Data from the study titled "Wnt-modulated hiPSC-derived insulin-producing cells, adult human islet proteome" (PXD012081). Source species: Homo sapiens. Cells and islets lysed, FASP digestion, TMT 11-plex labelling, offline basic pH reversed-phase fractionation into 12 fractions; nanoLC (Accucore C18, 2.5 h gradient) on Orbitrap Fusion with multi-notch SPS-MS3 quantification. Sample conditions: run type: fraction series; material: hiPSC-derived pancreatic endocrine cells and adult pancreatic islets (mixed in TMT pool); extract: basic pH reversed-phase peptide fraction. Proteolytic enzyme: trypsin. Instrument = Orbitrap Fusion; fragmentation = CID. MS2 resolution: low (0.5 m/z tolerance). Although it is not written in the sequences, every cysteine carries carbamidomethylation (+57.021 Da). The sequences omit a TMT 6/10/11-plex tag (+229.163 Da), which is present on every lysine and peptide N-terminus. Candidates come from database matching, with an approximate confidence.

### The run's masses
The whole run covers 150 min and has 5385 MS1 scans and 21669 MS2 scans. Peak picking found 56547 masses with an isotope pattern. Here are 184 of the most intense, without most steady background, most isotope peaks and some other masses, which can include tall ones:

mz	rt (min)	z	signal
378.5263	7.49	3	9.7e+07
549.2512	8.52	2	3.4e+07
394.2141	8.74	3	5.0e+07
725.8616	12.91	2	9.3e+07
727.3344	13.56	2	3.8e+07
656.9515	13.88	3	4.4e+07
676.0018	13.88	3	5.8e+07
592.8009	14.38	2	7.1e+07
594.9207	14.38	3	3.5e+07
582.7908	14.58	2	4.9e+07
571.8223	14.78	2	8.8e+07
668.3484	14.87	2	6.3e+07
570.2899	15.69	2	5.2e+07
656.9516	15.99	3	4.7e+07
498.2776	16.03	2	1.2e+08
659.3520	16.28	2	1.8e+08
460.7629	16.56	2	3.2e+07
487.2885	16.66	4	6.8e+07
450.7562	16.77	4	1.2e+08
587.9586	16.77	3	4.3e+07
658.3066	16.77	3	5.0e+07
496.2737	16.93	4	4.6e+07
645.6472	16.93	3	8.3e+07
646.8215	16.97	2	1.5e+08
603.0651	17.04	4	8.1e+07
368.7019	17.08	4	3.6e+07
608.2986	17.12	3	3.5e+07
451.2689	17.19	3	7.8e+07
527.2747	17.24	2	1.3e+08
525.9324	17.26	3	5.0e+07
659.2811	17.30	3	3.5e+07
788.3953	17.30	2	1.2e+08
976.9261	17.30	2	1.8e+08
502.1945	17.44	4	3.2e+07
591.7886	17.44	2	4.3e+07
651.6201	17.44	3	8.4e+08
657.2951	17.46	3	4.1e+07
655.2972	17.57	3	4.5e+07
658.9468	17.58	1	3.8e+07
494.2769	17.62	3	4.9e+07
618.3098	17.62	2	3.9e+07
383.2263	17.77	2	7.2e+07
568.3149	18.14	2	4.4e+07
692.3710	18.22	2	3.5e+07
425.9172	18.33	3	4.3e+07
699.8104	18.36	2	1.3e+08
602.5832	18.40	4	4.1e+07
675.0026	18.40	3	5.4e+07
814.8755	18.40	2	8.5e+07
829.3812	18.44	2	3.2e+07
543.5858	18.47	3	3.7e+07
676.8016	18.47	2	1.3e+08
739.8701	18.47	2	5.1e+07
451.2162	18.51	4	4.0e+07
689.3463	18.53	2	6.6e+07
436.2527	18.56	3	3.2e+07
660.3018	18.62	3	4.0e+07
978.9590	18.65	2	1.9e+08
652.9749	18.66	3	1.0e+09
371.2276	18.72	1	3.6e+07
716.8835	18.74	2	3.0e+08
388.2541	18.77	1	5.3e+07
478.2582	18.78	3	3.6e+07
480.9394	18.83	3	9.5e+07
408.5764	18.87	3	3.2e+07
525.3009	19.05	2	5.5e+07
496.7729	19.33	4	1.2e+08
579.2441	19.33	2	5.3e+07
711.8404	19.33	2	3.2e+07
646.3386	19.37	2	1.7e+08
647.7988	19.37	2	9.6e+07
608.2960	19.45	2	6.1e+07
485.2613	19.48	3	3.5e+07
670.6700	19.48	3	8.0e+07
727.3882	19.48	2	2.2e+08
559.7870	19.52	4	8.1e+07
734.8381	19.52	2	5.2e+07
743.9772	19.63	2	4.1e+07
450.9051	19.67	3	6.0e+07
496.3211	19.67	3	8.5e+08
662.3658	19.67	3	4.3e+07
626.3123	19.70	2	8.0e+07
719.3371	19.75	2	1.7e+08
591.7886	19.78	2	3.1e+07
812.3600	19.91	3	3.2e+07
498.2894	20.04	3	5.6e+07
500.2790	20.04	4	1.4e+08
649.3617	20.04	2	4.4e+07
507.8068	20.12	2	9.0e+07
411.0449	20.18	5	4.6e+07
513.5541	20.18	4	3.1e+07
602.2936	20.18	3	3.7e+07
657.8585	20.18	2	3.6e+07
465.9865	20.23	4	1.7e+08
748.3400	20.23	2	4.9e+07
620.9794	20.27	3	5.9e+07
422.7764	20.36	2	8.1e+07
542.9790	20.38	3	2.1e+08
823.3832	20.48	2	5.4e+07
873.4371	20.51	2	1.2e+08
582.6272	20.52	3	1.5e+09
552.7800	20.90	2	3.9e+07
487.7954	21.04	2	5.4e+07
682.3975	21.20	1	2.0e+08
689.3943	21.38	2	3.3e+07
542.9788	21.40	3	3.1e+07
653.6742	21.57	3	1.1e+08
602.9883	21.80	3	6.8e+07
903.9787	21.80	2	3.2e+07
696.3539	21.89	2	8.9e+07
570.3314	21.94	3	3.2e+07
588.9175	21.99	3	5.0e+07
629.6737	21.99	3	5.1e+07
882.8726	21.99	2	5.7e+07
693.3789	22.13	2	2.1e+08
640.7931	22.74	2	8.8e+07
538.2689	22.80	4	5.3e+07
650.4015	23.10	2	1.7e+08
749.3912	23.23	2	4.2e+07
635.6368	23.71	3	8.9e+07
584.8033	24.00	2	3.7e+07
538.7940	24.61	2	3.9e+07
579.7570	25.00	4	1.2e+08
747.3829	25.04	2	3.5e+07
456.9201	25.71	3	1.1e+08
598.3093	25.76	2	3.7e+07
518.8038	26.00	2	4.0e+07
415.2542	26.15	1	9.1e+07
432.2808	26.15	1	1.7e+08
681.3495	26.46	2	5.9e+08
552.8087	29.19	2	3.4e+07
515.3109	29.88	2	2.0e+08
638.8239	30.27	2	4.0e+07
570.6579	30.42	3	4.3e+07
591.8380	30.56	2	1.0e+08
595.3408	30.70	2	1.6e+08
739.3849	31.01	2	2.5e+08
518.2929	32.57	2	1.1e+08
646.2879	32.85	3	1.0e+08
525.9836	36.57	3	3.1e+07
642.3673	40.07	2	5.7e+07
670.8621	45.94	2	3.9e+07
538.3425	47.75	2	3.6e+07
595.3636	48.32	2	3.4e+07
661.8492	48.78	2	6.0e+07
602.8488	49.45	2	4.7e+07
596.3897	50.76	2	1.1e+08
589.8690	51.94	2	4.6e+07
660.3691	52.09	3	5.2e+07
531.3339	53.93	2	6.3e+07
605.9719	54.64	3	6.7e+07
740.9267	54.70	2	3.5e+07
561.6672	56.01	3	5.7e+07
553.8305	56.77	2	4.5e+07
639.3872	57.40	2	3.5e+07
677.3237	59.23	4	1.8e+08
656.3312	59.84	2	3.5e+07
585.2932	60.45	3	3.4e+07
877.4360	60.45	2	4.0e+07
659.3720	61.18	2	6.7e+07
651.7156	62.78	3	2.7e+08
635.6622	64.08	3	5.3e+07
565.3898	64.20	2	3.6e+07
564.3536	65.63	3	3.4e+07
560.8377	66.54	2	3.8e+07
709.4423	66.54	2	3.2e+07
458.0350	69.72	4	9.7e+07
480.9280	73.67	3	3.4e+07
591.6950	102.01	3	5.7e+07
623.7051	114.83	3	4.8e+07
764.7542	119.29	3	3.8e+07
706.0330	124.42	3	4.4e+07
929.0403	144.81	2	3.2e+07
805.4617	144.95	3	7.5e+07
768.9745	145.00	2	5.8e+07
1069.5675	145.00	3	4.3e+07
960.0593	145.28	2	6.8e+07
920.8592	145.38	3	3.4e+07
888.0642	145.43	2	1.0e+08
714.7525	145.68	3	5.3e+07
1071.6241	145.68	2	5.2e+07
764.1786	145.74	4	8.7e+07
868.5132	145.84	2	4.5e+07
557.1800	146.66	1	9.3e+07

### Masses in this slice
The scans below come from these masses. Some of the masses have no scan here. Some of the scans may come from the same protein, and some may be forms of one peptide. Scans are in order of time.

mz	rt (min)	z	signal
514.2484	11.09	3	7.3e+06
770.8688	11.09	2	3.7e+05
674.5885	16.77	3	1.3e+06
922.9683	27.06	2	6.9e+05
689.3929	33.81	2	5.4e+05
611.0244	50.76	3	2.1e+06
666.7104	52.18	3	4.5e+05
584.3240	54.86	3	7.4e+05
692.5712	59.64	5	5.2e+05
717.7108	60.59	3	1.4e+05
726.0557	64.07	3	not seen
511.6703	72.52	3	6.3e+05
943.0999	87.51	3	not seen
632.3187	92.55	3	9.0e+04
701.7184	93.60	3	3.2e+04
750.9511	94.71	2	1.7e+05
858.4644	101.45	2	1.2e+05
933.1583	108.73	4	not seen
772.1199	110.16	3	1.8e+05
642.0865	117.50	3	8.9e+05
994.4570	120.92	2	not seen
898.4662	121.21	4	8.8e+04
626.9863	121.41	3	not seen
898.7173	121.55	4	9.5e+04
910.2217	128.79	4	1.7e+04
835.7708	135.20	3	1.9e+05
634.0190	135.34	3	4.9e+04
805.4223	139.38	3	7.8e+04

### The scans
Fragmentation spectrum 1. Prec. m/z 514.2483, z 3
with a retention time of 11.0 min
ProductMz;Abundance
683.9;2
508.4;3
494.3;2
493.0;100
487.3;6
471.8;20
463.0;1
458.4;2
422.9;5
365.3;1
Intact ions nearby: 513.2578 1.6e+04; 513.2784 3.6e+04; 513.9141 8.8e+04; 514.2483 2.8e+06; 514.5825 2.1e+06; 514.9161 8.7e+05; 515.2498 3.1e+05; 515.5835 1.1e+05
Proposed peptide: DRVEDVM[Oxidation]M[Oxidation]ER - 90%
Source protein: Laminin subunit beta-1 (LAMB1, P07942)
Peak identities: 422.9 b5(2+), 508.4 precursor-H2O(3+), 683.9 b9(2+)

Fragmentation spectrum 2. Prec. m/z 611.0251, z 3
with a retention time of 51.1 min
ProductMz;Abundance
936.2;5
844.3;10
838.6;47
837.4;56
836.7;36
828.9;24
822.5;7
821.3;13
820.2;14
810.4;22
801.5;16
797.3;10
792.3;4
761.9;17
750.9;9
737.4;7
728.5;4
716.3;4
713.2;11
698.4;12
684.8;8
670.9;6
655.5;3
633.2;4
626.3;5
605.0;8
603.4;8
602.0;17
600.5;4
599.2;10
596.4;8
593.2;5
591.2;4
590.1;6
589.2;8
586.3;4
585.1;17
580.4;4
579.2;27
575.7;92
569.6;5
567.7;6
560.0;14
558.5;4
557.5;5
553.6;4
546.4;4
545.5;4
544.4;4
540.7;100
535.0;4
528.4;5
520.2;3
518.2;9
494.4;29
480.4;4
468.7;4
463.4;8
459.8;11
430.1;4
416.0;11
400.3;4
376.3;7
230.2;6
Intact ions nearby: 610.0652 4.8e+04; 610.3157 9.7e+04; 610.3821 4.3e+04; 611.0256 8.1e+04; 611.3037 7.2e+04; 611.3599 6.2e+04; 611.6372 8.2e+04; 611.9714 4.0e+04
Proposed peptide: TGKLEMSYSK - 90%
Source protein: UDP-N-acetylglucosamine--dolichyl-phosphate N-acetylglucosaminephosphotransferase (DPAGT1, Q9H3H5)
Peak identities: 376.3 y1, 463.4 y2, 494.4 b5(2+), 560.0 b6(2+), 603.4 b7(2+), 626.3 y3, 684.8 b8(2+), 750.9 y9(2+), 844.3 y5

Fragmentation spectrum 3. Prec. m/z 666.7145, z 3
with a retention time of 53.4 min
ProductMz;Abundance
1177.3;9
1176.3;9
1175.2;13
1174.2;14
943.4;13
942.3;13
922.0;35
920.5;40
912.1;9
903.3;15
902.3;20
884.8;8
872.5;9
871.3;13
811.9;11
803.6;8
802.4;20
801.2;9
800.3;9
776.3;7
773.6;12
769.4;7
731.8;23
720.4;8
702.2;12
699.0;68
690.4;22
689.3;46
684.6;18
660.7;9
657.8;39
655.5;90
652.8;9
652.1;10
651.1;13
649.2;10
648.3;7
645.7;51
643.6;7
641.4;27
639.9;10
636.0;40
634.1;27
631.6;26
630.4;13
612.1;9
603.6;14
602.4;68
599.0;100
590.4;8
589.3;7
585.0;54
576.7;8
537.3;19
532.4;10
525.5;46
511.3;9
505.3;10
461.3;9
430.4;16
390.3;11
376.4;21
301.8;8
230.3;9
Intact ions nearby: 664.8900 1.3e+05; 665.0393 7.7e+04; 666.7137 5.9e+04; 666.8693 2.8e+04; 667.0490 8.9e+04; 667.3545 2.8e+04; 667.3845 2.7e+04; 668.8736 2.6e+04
Proposed peptide: KCTSNFLSPEK - 99%
Source protein: Sortilin (SORT1, Q99523)
Peak identities: 301.8 y3(2+), 376.4 y1, 505.3 y2, 525.5 b5(2+), 532.4 y7(2+), 599.0 b6(2+), 602.4 y3, 603.6 y3 13C, 655.5 b7(2+), 689.3 y4, 690.4 y4 13C, 699.0 b8(2+), 802.4 y5, 803.6 y5 13C, 811.9 b10(2+)

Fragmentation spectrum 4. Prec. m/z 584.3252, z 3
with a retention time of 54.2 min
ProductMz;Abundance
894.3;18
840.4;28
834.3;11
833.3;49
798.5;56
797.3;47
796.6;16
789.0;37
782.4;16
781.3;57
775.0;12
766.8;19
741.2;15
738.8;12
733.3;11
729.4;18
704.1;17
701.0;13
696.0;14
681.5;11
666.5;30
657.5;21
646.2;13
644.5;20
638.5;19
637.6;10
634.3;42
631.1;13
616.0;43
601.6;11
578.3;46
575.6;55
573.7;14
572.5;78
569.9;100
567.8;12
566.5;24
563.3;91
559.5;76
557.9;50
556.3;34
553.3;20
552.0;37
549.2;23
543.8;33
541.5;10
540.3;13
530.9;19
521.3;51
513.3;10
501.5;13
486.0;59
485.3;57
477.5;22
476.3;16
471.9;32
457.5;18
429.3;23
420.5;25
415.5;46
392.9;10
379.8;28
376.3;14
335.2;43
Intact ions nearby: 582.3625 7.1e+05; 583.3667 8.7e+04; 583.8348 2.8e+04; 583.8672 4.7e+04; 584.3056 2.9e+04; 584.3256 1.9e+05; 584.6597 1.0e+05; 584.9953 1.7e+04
Proposed peptide: ERENVLFLTSGTR - 99%
Source protein: Ensconsin (MAP7, Q14244)
Peak identities: 379.8 b4(2+), 429.3 b5(2+), 486.0 b6(2+), 521.3 y5, 559.5 b7(2+), 578.3 precursor-H2O(3+), 616.0 b8(2+), 634.3 y6, 644.5 b3, 666.5 b9(2+), 781.3 y7, 782.4 y7 13C, 789.0 b12(2+), 840.4 b5-NH3

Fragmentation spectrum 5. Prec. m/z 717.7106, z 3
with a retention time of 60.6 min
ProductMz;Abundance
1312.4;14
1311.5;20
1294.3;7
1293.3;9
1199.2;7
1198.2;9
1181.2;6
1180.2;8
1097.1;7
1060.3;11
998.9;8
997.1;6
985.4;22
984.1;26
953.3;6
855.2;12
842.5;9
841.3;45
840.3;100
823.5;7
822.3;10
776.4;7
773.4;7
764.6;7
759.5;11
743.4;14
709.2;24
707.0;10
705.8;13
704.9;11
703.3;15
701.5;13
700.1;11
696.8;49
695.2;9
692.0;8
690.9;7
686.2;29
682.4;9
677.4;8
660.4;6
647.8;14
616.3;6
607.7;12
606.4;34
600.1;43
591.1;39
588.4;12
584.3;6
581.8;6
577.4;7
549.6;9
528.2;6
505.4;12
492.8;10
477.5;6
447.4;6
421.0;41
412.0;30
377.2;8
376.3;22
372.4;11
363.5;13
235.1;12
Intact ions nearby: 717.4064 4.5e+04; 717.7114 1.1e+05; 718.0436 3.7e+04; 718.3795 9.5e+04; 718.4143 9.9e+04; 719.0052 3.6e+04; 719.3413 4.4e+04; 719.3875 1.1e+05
Proposed peptide: YASSGCEITLPHTEK - 99%
Source protein: E3 ubiquitin-protein ligase SIAH1 (SIAH1, Q8IUQ4)
Peak identities: 372.4 y4(2+), 376.3 y1, 377.2 y1 13C, 421.0 y5(2+), 477.5 y6(2+), 492.8 b7(2+), 505.4 y2 or y11(3+), 549.6 b8(2+), 584.3 y8(2+), 591.1 b9-H2O(2+), 600.1 b9(2+), 606.4 y3, 677.4 b5-H2O, 695.2 b5, 704.9 b11(2+), 743.4 y4, 773.4 b12(2+), 822.3 y5-H2O, 840.3 y5, 841.3 y5 13C, 855.2 b6, 953.3 y6, 1311.5 b10, 1312.4 b10 13C

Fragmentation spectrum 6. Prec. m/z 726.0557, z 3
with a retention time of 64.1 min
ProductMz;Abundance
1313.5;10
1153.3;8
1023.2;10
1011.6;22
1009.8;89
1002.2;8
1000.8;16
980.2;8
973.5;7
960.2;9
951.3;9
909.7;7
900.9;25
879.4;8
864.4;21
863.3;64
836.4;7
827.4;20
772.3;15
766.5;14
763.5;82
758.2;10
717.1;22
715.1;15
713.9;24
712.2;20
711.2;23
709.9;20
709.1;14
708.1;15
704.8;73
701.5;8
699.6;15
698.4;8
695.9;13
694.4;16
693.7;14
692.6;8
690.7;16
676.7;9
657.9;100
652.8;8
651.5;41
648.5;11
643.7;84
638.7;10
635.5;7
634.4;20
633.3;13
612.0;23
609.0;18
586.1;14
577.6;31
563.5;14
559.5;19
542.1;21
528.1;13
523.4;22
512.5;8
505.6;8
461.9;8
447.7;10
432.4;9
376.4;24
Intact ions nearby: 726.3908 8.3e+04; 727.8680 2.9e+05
Proposed peptide: SKFTCACPDQFK - 99%
Source protein: Factor VII-activating protease (HABP2, Q14520)
Peak identities: 376.4 y1, 432.4 y5(2+), 461.9 b4(2+), 512.5 y6(2+), 523.4 y2, 542.1 b5(2+), 577.6 b6(2+), 634.4 y3-NH3, 635.5 y3-NH3 13C, 648.5 b7-H2O(2+), 651.5 y3, 763.5 b9(2+), 766.5 y4, 827.4 b10(2+), 863.3 y5, 864.4 y5 13C, 900.9 b11(2+)

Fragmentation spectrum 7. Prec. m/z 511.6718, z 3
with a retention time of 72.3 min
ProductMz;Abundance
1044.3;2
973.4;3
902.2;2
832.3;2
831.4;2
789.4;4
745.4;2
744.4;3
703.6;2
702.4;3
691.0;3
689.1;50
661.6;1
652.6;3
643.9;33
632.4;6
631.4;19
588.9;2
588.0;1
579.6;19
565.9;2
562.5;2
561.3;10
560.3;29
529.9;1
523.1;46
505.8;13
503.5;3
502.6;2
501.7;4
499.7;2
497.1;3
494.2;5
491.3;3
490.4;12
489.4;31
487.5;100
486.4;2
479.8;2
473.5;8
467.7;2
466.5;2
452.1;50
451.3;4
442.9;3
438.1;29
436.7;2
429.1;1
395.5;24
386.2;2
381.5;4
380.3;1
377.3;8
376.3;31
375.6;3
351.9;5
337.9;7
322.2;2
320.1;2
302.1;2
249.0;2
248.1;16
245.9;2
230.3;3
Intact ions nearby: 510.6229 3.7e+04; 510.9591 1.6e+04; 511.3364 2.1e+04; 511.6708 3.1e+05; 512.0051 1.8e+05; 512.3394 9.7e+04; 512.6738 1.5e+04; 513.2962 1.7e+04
Proposed peptide: KALSDAIK - 99%
Source protein: E3 ubiquitin-protein ligase RNF216 (RNF216, Q9NWF9)
Peak identities: 376.3 y1, 377.3 y1 13C, 438.1 y6(2+), 473.5 y7(2+), 487.5 b5(2+), 489.4 y2, 490.4 y2 13C, 505.8 precursor-H2O(3+), 523.1 b6(2+), 560.3 y3, 561.3 y3 13C, 579.6 b7(2+), 973.4 b5

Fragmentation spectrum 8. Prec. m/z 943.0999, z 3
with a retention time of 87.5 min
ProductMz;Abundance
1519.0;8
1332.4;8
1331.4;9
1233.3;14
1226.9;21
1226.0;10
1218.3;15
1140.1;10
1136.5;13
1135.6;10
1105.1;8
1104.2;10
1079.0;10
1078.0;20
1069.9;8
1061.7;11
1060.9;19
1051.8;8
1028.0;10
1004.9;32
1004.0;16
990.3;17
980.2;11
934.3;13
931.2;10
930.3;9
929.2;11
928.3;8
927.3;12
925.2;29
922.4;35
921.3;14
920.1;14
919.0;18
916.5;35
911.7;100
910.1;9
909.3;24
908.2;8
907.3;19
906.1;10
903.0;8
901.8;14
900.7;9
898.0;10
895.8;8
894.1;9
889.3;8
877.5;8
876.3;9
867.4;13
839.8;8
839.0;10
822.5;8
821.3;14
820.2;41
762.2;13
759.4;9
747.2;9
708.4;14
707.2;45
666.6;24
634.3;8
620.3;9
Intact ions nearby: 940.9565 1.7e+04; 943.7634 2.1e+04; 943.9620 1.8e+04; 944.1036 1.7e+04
Proposed peptide: CMLQNNNNLDACCAVLSQESTR - 99%
Source protein: TGF-beta-activated kinase 1 and MAP3K7-binding protein 2 (TAB2, Q9NYJ8)
Peak identities: 620.3 y5, 634.3 b3, 707.2 y6, 708.4 y6 13C, 759.4 b11(2+), 762.2 b4, 820.2 y7, 821.3 y7 13C, 876.3 b5, 990.3 y9 or b6, 1004.9 b15(2+), 1051.8 b16-H2O(2+), 1060.9 b16(2+), 1104.2 b7 or b17(2+), 1218.3 b8, 1233.3 b19(2+), 1331.4 b9, 1332.4 b9 13C

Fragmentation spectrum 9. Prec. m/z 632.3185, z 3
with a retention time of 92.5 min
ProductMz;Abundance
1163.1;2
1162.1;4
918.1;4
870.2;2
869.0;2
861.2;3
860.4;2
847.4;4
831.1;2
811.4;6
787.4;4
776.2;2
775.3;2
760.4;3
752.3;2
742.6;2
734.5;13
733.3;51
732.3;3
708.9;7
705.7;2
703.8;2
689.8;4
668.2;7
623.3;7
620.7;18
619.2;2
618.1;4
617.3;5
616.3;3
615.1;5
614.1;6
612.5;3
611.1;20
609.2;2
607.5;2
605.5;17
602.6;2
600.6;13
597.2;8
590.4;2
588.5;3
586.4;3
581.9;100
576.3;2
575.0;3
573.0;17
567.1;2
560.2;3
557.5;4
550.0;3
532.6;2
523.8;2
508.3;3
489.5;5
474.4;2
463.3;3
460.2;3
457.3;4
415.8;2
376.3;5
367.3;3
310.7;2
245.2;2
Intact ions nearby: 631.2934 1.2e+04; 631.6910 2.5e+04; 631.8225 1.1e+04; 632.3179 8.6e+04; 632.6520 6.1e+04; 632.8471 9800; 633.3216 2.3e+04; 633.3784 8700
Proposed peptide: QVYLPM[Oxidation]SYCYAVR - 99%
Source protein: Lanosterol synthase (LSS, P48449)
Peak identities: 457.3 b2, 508.3 y4, 573.0 y9-H2O(2+) or y9-NH3(2+), 581.9 y9(2+), 605.5 b8-H2O(2+), 668.2 y5, 733.3 b4, 734.5 b4 13C, 811.4 b11(2+)

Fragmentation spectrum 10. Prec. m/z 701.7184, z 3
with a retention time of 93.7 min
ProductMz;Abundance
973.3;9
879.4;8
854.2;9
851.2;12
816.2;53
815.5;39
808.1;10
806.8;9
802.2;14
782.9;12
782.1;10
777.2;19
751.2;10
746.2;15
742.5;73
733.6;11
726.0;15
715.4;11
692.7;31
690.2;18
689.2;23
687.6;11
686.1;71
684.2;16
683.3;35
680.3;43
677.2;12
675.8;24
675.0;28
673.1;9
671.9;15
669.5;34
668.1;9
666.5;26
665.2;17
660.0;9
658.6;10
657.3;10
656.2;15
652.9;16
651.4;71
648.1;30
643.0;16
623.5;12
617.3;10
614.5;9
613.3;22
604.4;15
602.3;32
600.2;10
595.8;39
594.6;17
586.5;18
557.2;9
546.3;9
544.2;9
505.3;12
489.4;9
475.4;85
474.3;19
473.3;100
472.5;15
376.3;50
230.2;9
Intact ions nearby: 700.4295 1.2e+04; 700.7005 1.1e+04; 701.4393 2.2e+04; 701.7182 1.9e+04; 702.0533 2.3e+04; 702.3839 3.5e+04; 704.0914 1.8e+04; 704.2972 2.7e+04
Proposed peptide: ALM[Oxidation]ESPEGQLSLEPK - 90%
Source protein: Mitochondrial nucleoid-associated protein 1 (MTNAP1, Q9BSJ5)
Peak identities: 376.3 y1, 473.3 y2, 474.3 y2 13C, 602.3 y3, 651.4 b10(2+), 686.1 b11-H2O(2+), 715.4 y4, 742.5 b12-H2O(2+), 816.2 b13(2+)

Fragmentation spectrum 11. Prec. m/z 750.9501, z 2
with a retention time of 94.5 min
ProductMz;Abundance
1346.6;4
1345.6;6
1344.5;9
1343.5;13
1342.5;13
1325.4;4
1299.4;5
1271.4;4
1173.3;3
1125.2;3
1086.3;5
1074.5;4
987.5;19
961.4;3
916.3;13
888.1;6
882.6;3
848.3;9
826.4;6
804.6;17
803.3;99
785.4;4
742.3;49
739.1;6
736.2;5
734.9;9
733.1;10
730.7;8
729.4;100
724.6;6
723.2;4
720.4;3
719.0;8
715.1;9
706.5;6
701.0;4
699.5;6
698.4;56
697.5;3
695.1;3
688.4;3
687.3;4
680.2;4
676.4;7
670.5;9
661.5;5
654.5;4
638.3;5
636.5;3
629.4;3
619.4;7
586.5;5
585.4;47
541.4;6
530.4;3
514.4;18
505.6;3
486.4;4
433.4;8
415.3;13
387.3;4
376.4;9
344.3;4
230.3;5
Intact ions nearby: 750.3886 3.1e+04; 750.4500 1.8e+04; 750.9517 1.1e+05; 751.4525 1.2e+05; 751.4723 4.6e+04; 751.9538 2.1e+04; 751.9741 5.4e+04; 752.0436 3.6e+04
Proposed peptide: GGAVAIPSWGK - 99%
Source protein: Lanosterol synthase (LSS, P48449)
Peak identities: 344.3 b2, 376.4 y1, 387.3 a3, 415.3 b3, 433.4 y2, 486.4 a4, 514.4 b4, 585.4 b5, 586.5 b5 13C, 619.4 y3, 670.5 a6, 698.4 b6, 699.5 b6 13C, 706.5 y4, 742.3 precursor-H2O(2+), 785.4 y5-H2O, 803.3 y5, 882.6 b8, 916.3 y6, 987.5 y7

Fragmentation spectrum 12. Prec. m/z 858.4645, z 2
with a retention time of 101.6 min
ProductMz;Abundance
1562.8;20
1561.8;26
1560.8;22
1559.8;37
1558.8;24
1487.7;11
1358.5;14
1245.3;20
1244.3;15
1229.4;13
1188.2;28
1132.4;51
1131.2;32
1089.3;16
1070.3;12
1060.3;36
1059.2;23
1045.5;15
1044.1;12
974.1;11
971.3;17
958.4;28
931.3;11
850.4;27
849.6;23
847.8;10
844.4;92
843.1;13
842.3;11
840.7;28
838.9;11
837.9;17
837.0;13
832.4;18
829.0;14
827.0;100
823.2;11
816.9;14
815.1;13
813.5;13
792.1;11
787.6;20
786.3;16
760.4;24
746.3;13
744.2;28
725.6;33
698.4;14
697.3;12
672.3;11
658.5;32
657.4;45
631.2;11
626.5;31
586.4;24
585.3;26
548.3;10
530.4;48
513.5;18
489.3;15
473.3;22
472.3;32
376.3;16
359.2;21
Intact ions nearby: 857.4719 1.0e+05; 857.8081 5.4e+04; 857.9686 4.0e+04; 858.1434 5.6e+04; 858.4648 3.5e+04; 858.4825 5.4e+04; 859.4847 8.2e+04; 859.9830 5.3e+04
Proposed peptide: SACVVCLSSFK - 65%
Source protein: Mitochondrial ubiquitin ligase activator of NFKB 1 (MUL1, Q969V5), if the peptide is right
Peak identities: 359.2 y1-NH3, 376.3 y1, 530.4 b3-H2O, 548.3 b3, 697.3 y4, 746.3 b5, 849.6 precursor-H2O(2+)

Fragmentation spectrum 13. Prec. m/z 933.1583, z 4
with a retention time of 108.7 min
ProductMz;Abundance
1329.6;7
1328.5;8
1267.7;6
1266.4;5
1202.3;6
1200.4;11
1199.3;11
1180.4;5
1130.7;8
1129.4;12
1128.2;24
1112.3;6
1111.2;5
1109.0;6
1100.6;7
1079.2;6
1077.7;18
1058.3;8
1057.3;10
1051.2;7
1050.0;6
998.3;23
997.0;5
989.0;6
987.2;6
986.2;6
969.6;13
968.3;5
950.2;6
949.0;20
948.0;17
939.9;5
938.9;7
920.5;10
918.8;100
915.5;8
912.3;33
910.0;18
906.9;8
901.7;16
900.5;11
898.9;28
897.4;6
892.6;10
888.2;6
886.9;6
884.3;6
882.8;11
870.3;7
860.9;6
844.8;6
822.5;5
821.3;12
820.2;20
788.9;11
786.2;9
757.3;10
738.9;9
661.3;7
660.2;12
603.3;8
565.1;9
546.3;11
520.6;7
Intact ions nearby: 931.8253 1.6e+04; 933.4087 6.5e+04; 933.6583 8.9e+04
Proposed peptide: LQSLDLSAAAEM[Oxidation]TCGTPPGASCSETECGGPNCR - 99%
Source protein: Laminin subunit beta-1 (LAMB1, P07942)
Peak identities: 660.2 y6, 757.3 y13(2+), 786.2 b5, 820.2 y7, 821.3 y7 13C, 918.8 y17(2+), 948.0 b16(2+), 949.0 y8, 950.2 y8 13C, 968.3 b7-H2O, 986.2 b7, 1050.0 y9, 1057.3 b8, 1058.3 b8 13C, 1077.7 y20(2+), 1109.0 b20(2+), 1128.2 b9 or y21(2+), 1199.3 b10, 1200.4 b10 13C, 1328.5 b11, 1329.6 b11 13C

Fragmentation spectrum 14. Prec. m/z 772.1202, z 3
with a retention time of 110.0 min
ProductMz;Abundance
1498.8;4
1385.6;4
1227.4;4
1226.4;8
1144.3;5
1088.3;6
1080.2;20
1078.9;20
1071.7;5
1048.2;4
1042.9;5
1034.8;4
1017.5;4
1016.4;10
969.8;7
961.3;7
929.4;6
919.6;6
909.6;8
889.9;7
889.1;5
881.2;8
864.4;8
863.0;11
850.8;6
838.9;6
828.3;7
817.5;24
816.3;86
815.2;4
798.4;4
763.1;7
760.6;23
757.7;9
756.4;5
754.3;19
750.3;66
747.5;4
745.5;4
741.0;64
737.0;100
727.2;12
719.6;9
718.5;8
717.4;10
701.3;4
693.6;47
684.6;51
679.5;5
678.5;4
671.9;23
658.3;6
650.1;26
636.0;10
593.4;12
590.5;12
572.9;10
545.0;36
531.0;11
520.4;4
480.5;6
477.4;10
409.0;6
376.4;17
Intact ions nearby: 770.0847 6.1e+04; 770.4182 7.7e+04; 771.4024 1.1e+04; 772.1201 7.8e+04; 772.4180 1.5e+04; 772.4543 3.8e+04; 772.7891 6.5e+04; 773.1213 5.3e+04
Proposed peptide: EEKNEPLSLPELTK - 99%
Source protein: Gem-associated protein 5 (GEMIN5, Q8TEQ6)
Peak identities: 376.4 y1, 409.0 y5(2+), 477.4 y2, 480.5 b4(2+), 545.0 b5(2+), 590.5 y3, 593.4 b6(2+), 650.1 b7(2+), 678.5 y10(2+), 684.6 b8-H2O(2+), 693.6 b8(2+), 719.6 y4, 741.0 b9-H2O(2+), 750.3 b9(2+), 863.0 b11(2+), 919.6 b12(2+), 961.3 b13-H2O(2+), 1071.7 b5-NH3, 1498.8 b9

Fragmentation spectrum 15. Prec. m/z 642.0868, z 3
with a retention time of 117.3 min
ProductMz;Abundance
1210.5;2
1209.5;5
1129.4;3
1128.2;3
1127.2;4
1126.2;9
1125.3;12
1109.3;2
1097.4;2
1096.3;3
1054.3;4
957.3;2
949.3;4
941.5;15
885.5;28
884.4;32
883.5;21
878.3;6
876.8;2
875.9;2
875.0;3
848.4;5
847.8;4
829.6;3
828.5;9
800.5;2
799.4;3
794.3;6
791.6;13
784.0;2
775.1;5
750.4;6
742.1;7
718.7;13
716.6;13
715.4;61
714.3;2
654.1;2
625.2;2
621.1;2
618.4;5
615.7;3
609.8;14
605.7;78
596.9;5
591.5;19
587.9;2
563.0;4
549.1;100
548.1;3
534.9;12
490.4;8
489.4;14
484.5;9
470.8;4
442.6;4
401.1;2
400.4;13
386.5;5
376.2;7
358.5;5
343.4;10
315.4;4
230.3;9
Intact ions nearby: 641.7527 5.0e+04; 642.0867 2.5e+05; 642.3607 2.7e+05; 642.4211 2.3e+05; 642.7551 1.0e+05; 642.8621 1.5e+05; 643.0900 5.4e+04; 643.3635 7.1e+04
Proposed peptide: IVKPAEIPELK - 99%
Source protein: Kanadaptin (SLC4A1AP, Q9BWU0)
Peak identities: 315.4 a1, 343.4 b1, 376.2 y1, 400.4 b3(2+), 484.5 b5(2+), 489.4 y2, 549.1 b6(2+), 605.7 b7(2+), 618.4 y3, 715.4 y4, 716.6 y4 13C, 718.7 b9(2+), 742.1 y9(2+), 775.1 b10(2+), 791.6 y10(2+), 799.4 b3, 828.5 y5, 829.6 y5 13C

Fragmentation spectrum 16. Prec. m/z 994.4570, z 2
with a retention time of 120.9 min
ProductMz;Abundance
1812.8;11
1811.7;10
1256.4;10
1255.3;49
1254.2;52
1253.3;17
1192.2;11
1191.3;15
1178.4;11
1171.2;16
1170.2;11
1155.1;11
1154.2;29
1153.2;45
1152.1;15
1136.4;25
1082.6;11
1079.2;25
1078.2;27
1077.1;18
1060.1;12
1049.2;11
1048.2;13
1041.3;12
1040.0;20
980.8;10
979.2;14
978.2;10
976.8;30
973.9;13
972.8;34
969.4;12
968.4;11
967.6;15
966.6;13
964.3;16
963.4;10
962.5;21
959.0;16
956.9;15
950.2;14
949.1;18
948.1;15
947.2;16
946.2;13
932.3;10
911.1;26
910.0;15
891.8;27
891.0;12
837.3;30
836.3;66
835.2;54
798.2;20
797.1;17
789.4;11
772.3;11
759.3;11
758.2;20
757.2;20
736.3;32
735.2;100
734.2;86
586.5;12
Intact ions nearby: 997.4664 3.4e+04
Proposed peptide: unassigned

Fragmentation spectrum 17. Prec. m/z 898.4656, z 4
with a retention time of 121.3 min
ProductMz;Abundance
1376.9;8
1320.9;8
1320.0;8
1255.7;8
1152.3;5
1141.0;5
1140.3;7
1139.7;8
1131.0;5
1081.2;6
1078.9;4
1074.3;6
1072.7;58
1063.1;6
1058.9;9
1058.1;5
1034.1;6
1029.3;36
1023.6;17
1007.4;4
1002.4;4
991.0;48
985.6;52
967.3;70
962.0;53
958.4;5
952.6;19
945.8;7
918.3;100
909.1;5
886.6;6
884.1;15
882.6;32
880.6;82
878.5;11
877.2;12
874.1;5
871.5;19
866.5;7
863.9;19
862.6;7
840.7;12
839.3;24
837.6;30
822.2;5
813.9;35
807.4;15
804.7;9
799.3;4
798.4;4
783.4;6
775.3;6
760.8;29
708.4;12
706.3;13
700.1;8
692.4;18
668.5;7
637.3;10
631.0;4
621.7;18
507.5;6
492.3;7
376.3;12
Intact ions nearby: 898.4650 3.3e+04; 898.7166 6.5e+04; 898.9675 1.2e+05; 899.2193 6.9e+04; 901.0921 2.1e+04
Proposed peptide: FDGRPTKPPPNSYSLYCAELM[Oxidation]ANMK - 80%; else FDGRPTKPPPNSYSLYCAELMANM[Oxidation]K - 15%
Source protein: Nucleolar transcription factor 1 (UBTF, P17480)
Peak identities for the first candidate: 376.3 y1, 492.3 b2, 507.5 y2, 631.0 b7(2+), 692.4 y4, 706.3 b15(3+), 760.8 b16(3+), 813.9 b17(3+), 837.6 b18(3+), 839.3 y5, 877.2 b12(2+), 880.6 b19(3+), 918.3 b20(3+), 952.6 y6, 967.3 b21(3+), 991.0 b22(3+), 1029.3 b23(3+), 1058.9 b15(2+), 1072.7 b24(3+) or y24(3+), 1140.3 b16(2+), 1255.7 b18(2+), 1320.0 b19(2+), 1376.9 b20(2+)

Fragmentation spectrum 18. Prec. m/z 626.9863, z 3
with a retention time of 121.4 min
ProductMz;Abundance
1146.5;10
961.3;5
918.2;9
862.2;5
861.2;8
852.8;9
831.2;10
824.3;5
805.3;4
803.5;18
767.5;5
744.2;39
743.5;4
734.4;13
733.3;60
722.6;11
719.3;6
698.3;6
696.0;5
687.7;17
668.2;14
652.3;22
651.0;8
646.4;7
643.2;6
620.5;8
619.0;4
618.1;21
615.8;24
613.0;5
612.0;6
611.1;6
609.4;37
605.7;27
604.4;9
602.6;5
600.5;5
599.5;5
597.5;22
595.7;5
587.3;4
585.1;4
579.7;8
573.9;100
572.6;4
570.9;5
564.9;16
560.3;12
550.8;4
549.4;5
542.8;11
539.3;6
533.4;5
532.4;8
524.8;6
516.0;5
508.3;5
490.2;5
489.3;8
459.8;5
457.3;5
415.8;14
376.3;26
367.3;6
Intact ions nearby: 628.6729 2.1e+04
Compared with scan 9, this peptide measures about 16.00 Da lighter. Recurring here: scan 9's b2, b4, y4 and y5. Moved by the same mass, divided by the ion's charge: scan 9's b11(2+) to 803.5, y9(2+) to 573.9.
Proposed peptide: QVYLPMSYCYAVR - 99%
Source protein: Lanosterol synthase (LSS, P48449)
Peak identities: 415.8 b5(2+) or y6(2+), 457.3 b2, 459.8 y7(2+), 508.3 y4, 564.9 y9-H2O(2+), 573.9 y9(2+), 668.2 y5, 733.3 b4, 734.4 b4 13C, 803.5 b11(2+), 831.2 y6, 852.8 b12(2+), 918.2 y7, 961.3 b6, 1146.5 y9

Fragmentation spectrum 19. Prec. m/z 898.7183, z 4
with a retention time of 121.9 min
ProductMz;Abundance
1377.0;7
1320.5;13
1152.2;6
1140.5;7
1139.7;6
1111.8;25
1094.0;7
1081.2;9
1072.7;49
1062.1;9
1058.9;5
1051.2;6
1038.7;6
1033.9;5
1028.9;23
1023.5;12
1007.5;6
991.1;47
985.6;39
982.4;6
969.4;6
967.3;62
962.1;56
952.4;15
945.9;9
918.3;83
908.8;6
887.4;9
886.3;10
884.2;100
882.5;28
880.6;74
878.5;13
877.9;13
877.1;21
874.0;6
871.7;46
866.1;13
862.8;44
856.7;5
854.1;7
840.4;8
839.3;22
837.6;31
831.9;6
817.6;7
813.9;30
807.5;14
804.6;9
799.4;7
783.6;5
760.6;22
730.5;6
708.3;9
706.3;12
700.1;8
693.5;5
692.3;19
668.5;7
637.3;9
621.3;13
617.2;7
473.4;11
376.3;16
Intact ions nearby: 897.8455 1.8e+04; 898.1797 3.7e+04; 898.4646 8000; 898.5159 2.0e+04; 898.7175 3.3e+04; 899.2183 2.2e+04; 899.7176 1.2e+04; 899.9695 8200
Proposed peptide: FDGRPTKPPPNSYSLYCAELM[Oxidation]ANMK picked at isotope +1 - 80%; else FDGRPTKPPPNSYSLYCAELMANM[Oxidation]K picked at isotope +1 - 15%
Source protein: Nucleolar transcription factor 1 (UBTF, P17480)
Peak identities for the first candidate: 376.3 y1, 621.3 y3, 692.3 y4, 706.3 b15(3+), 760.6 b16(3+), 813.9 b17(3+), 837.6 b18(3+), 839.3 y5, 840.4 y5 13C, 877.1 b12(2+), 880.6 b19(3+), 886.3 b6-NH3, 918.3 b20(3+), 952.4 y6, 967.3 b21(3+), 991.1 b22(3+), 1028.9 b23(3+), 1033.9 y23(3+), 1072.7 b24(3+), 1320.5 b19(2+)

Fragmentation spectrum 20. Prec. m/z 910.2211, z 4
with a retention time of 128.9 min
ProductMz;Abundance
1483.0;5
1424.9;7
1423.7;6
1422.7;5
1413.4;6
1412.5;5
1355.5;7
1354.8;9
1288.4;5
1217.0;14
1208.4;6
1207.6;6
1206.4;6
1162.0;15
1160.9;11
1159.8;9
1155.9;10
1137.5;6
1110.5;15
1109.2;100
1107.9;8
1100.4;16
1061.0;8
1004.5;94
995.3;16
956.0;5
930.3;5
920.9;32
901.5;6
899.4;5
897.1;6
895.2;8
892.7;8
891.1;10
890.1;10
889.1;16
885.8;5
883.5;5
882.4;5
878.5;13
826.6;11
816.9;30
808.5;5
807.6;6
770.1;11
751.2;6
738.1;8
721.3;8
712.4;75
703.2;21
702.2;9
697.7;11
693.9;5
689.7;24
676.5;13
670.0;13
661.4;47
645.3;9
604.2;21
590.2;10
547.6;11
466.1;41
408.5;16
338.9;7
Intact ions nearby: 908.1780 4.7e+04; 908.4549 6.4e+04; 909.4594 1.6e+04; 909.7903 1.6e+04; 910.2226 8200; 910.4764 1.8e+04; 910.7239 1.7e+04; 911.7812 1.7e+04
Proposed peptide: KLDDYLNTPLPEEIDANTCGEDKGSR - 99%
Source protein: Chloride intracellular channel protein 5 (CLIC5, Q9NZA1)
Peak identities: 338.9 y4(2+), 408.5 b3(2+), 466.1 b4(2+), 547.6 b5(2+), 604.2 b6(2+), 661.4 b7(2+), 670.0 y16(3+), 676.5 y4, 712.4 y11(2+), 770.1 y12(2+), 816.9 b10(2+), 826.6 y13(2+), 1109.2 y18(2+), 1137.5 y8, 1159.8 y19(2+), 1207.6 y20-H2O(2+), 1217.0 y20(2+), 1354.8 y22(2+), 1412.5 y23(2+), 1423.7 y11

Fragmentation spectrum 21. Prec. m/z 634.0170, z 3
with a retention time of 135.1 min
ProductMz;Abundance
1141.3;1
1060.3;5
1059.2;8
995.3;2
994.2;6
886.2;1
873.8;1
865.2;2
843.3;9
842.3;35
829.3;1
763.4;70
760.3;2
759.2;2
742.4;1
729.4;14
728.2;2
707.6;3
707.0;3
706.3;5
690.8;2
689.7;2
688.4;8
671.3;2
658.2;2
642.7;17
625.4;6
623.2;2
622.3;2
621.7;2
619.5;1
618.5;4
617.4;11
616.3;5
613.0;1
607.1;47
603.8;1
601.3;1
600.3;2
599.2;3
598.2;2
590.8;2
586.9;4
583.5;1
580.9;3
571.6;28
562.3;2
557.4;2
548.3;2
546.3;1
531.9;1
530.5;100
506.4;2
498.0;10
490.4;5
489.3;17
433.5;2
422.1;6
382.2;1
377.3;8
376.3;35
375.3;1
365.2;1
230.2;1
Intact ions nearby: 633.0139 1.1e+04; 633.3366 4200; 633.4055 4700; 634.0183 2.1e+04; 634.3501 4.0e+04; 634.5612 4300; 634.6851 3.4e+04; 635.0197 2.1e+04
Proposed peptide: IACYQEFAAQLK - 90%
Source protein: Phosphatidylinositol 3,4,5-trisphosphate-dependent Rac exchanger 1 protein (PREX1, Q8TCU6)
Peak identities: 376.3 y1, 377.3 y1 13C, 489.3 y2, 490.4 y2 13C, 498.0 b6(2+), 571.6 b7(2+), 607.1 b8(2+), 617.4 y3, 618.5 y3 13C, 642.7 b9(2+), 688.4 y4, 706.3 b10(2+), 763.4 b11(2+)

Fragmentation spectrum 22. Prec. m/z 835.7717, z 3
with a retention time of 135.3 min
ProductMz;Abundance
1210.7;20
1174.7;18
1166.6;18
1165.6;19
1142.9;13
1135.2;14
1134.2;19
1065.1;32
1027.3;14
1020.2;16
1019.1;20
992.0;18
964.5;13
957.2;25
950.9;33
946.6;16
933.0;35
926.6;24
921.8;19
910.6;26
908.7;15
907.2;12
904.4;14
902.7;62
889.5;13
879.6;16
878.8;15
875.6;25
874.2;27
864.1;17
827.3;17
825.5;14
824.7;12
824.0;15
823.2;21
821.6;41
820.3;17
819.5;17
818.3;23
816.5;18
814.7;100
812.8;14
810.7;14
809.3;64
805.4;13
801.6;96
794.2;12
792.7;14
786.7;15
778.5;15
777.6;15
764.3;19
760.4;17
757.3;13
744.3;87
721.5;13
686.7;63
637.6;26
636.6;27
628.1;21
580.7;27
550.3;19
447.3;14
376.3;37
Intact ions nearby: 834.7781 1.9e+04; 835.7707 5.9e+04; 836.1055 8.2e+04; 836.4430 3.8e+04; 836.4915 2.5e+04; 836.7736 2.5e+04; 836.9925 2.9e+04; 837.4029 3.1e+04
Proposed peptide: RLEDLSESIVN[Deamidated]DFAYM[Oxidation]K - 70%; else R[Deamidated]LEDLSESIVNDFAYM[Oxidation]K - 15%
Source protein: Transmembrane emp24 domain-containing protein 10 (TMED10, P49755)
Peak identities for the first candidate: 376.3 y1, 686.7 b10(2+), 744.3 b11(2+), 757.3 y4, 801.6 b12(2+), 825.5 y12(2+), 904.4 y5, 910.6 b14(2+), 992.0 b15(2+)

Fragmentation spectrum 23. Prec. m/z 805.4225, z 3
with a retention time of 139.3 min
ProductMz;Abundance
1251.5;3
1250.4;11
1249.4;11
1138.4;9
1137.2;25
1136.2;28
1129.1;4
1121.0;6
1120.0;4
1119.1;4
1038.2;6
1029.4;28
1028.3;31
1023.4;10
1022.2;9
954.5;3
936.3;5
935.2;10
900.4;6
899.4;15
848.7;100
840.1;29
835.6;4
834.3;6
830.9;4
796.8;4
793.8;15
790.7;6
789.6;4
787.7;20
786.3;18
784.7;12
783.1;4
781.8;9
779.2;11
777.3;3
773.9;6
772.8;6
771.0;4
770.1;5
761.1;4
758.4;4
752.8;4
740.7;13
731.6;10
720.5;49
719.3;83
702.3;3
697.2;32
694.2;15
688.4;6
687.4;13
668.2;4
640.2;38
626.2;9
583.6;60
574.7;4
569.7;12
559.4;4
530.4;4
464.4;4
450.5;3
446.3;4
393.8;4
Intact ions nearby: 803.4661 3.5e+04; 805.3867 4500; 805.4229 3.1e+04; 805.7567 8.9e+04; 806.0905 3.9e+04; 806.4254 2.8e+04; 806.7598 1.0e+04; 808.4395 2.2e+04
Proposed peptide: SEIQVLEHLNSTDPNSVFR - 99%
Source protein: Dual specificity protein kinase CLK4 (CLK4, Q9HAZ1)
Peak identities: 583.6 b8(2+), 640.2 b9(2+), 687.4 b4, 688.4 b4 13C, 694.2 y12(2+) or y18-H2O(3+), 697.2 b10(2+), 719.3 y6, 720.5 y6 13C, 731.6 b11-H2O(2+) or b11-NH3(2+), 740.7 b11(2+), 781.8 b12-H2O(2+), 786.3 b5, 834.3 y7, 848.7 b13(2+), 899.4 b6, 900.4 b6 13C, 935.2 y8, 936.3 y8 13C, 1022.2 y9, 1028.3 b7, 1136.2 y10, 1137.2 y10 13C, 1249.4 y11

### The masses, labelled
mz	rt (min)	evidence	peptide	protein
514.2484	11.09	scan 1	DRVEDVM[Oxidation]M[Oxidation]ER	LAMB1
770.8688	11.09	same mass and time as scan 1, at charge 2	DRVEDVM[Oxidation]M[Oxidation]ER	LAMB1
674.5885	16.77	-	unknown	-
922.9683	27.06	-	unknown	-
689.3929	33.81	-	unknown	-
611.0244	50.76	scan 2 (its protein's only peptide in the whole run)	TGKLEMSYSK	DPAGT1 (rests on one peptide)
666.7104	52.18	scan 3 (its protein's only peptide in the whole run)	KCTSNFLSPEK	SORT1 (rests on one peptide)
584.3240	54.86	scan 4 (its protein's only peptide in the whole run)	ERENVLFLTSGTR	MAP7 (rests on one peptide)
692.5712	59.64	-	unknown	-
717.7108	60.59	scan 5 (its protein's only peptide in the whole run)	YASSGCEITLPHTEK	SIAH1 (rests on one peptide)
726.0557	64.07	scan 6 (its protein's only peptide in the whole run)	SKFTCACPDQFK	HABP2 (rests on one peptide)
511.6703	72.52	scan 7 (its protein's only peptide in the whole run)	KALSDAIK	RNF216 (rests on one peptide)
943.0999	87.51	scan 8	CMLQNNNNLDACCAVLSQESTR	TAB2
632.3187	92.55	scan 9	QVYLPM[Oxidation]SYCYAVR	LSS
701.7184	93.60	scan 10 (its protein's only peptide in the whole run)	ALM[Oxidation]ESPEGQLSLEPK	MTNAP1 (rests on one peptide)
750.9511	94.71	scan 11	GGAVAIPSWGK	LSS
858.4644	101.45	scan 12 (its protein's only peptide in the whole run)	SACVVCLSSFK (uncertain)	MUL1, if the peptide is right (rests on one peptide)
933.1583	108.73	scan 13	LQSLDLSAAAEM[Oxidation]TCGTPPGASCSETECGGPNCR	LAMB1
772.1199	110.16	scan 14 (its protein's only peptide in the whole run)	EEKNEPLSLPELTK	GEMIN5 (rests on one peptide)
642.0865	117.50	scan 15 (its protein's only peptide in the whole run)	IVKPAEIPELK	SLC4A1AP (rests on one peptide)
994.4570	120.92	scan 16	unknown	-
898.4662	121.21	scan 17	FDGRPTKPPPNSYSLYCAELM[Oxidation]ANMK (site uncertain)	UBTF
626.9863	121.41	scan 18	QVYLPMSYCYAVR	LSS
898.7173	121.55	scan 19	FDGRPTKPPPNSYSLYCAELM[Oxidation]ANMK picked at isotope +1 (site uncertain)	UBTF
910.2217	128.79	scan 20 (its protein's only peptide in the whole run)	KLDDYLNTPLPEEIDANTCGEDKGSR	CLIC5 (rests on one peptide)
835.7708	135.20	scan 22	RLEDLSESIVN[Deamidated]DFAYM[Oxidation]K (site uncertain)	TMED10
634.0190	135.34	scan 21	IACYQEFAAQLK	PREX1
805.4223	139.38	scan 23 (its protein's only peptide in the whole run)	SEIQVLEHLNSTDPNSVFR	CLK4 (rests on one peptide)

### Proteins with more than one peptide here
- Scans 1 and 13: 2 peptides of Laminin subunit beta-1 (LAMB1, P07942). These scans cover residues 1354-1363 and 1385-1417 of its 1786 residues.
- Scans 9, 11 and 18: 2 peptides of Lanosterol synthase (LSS, P48449). These scans cover residues 184-194 and 235-247 of its 732 residues.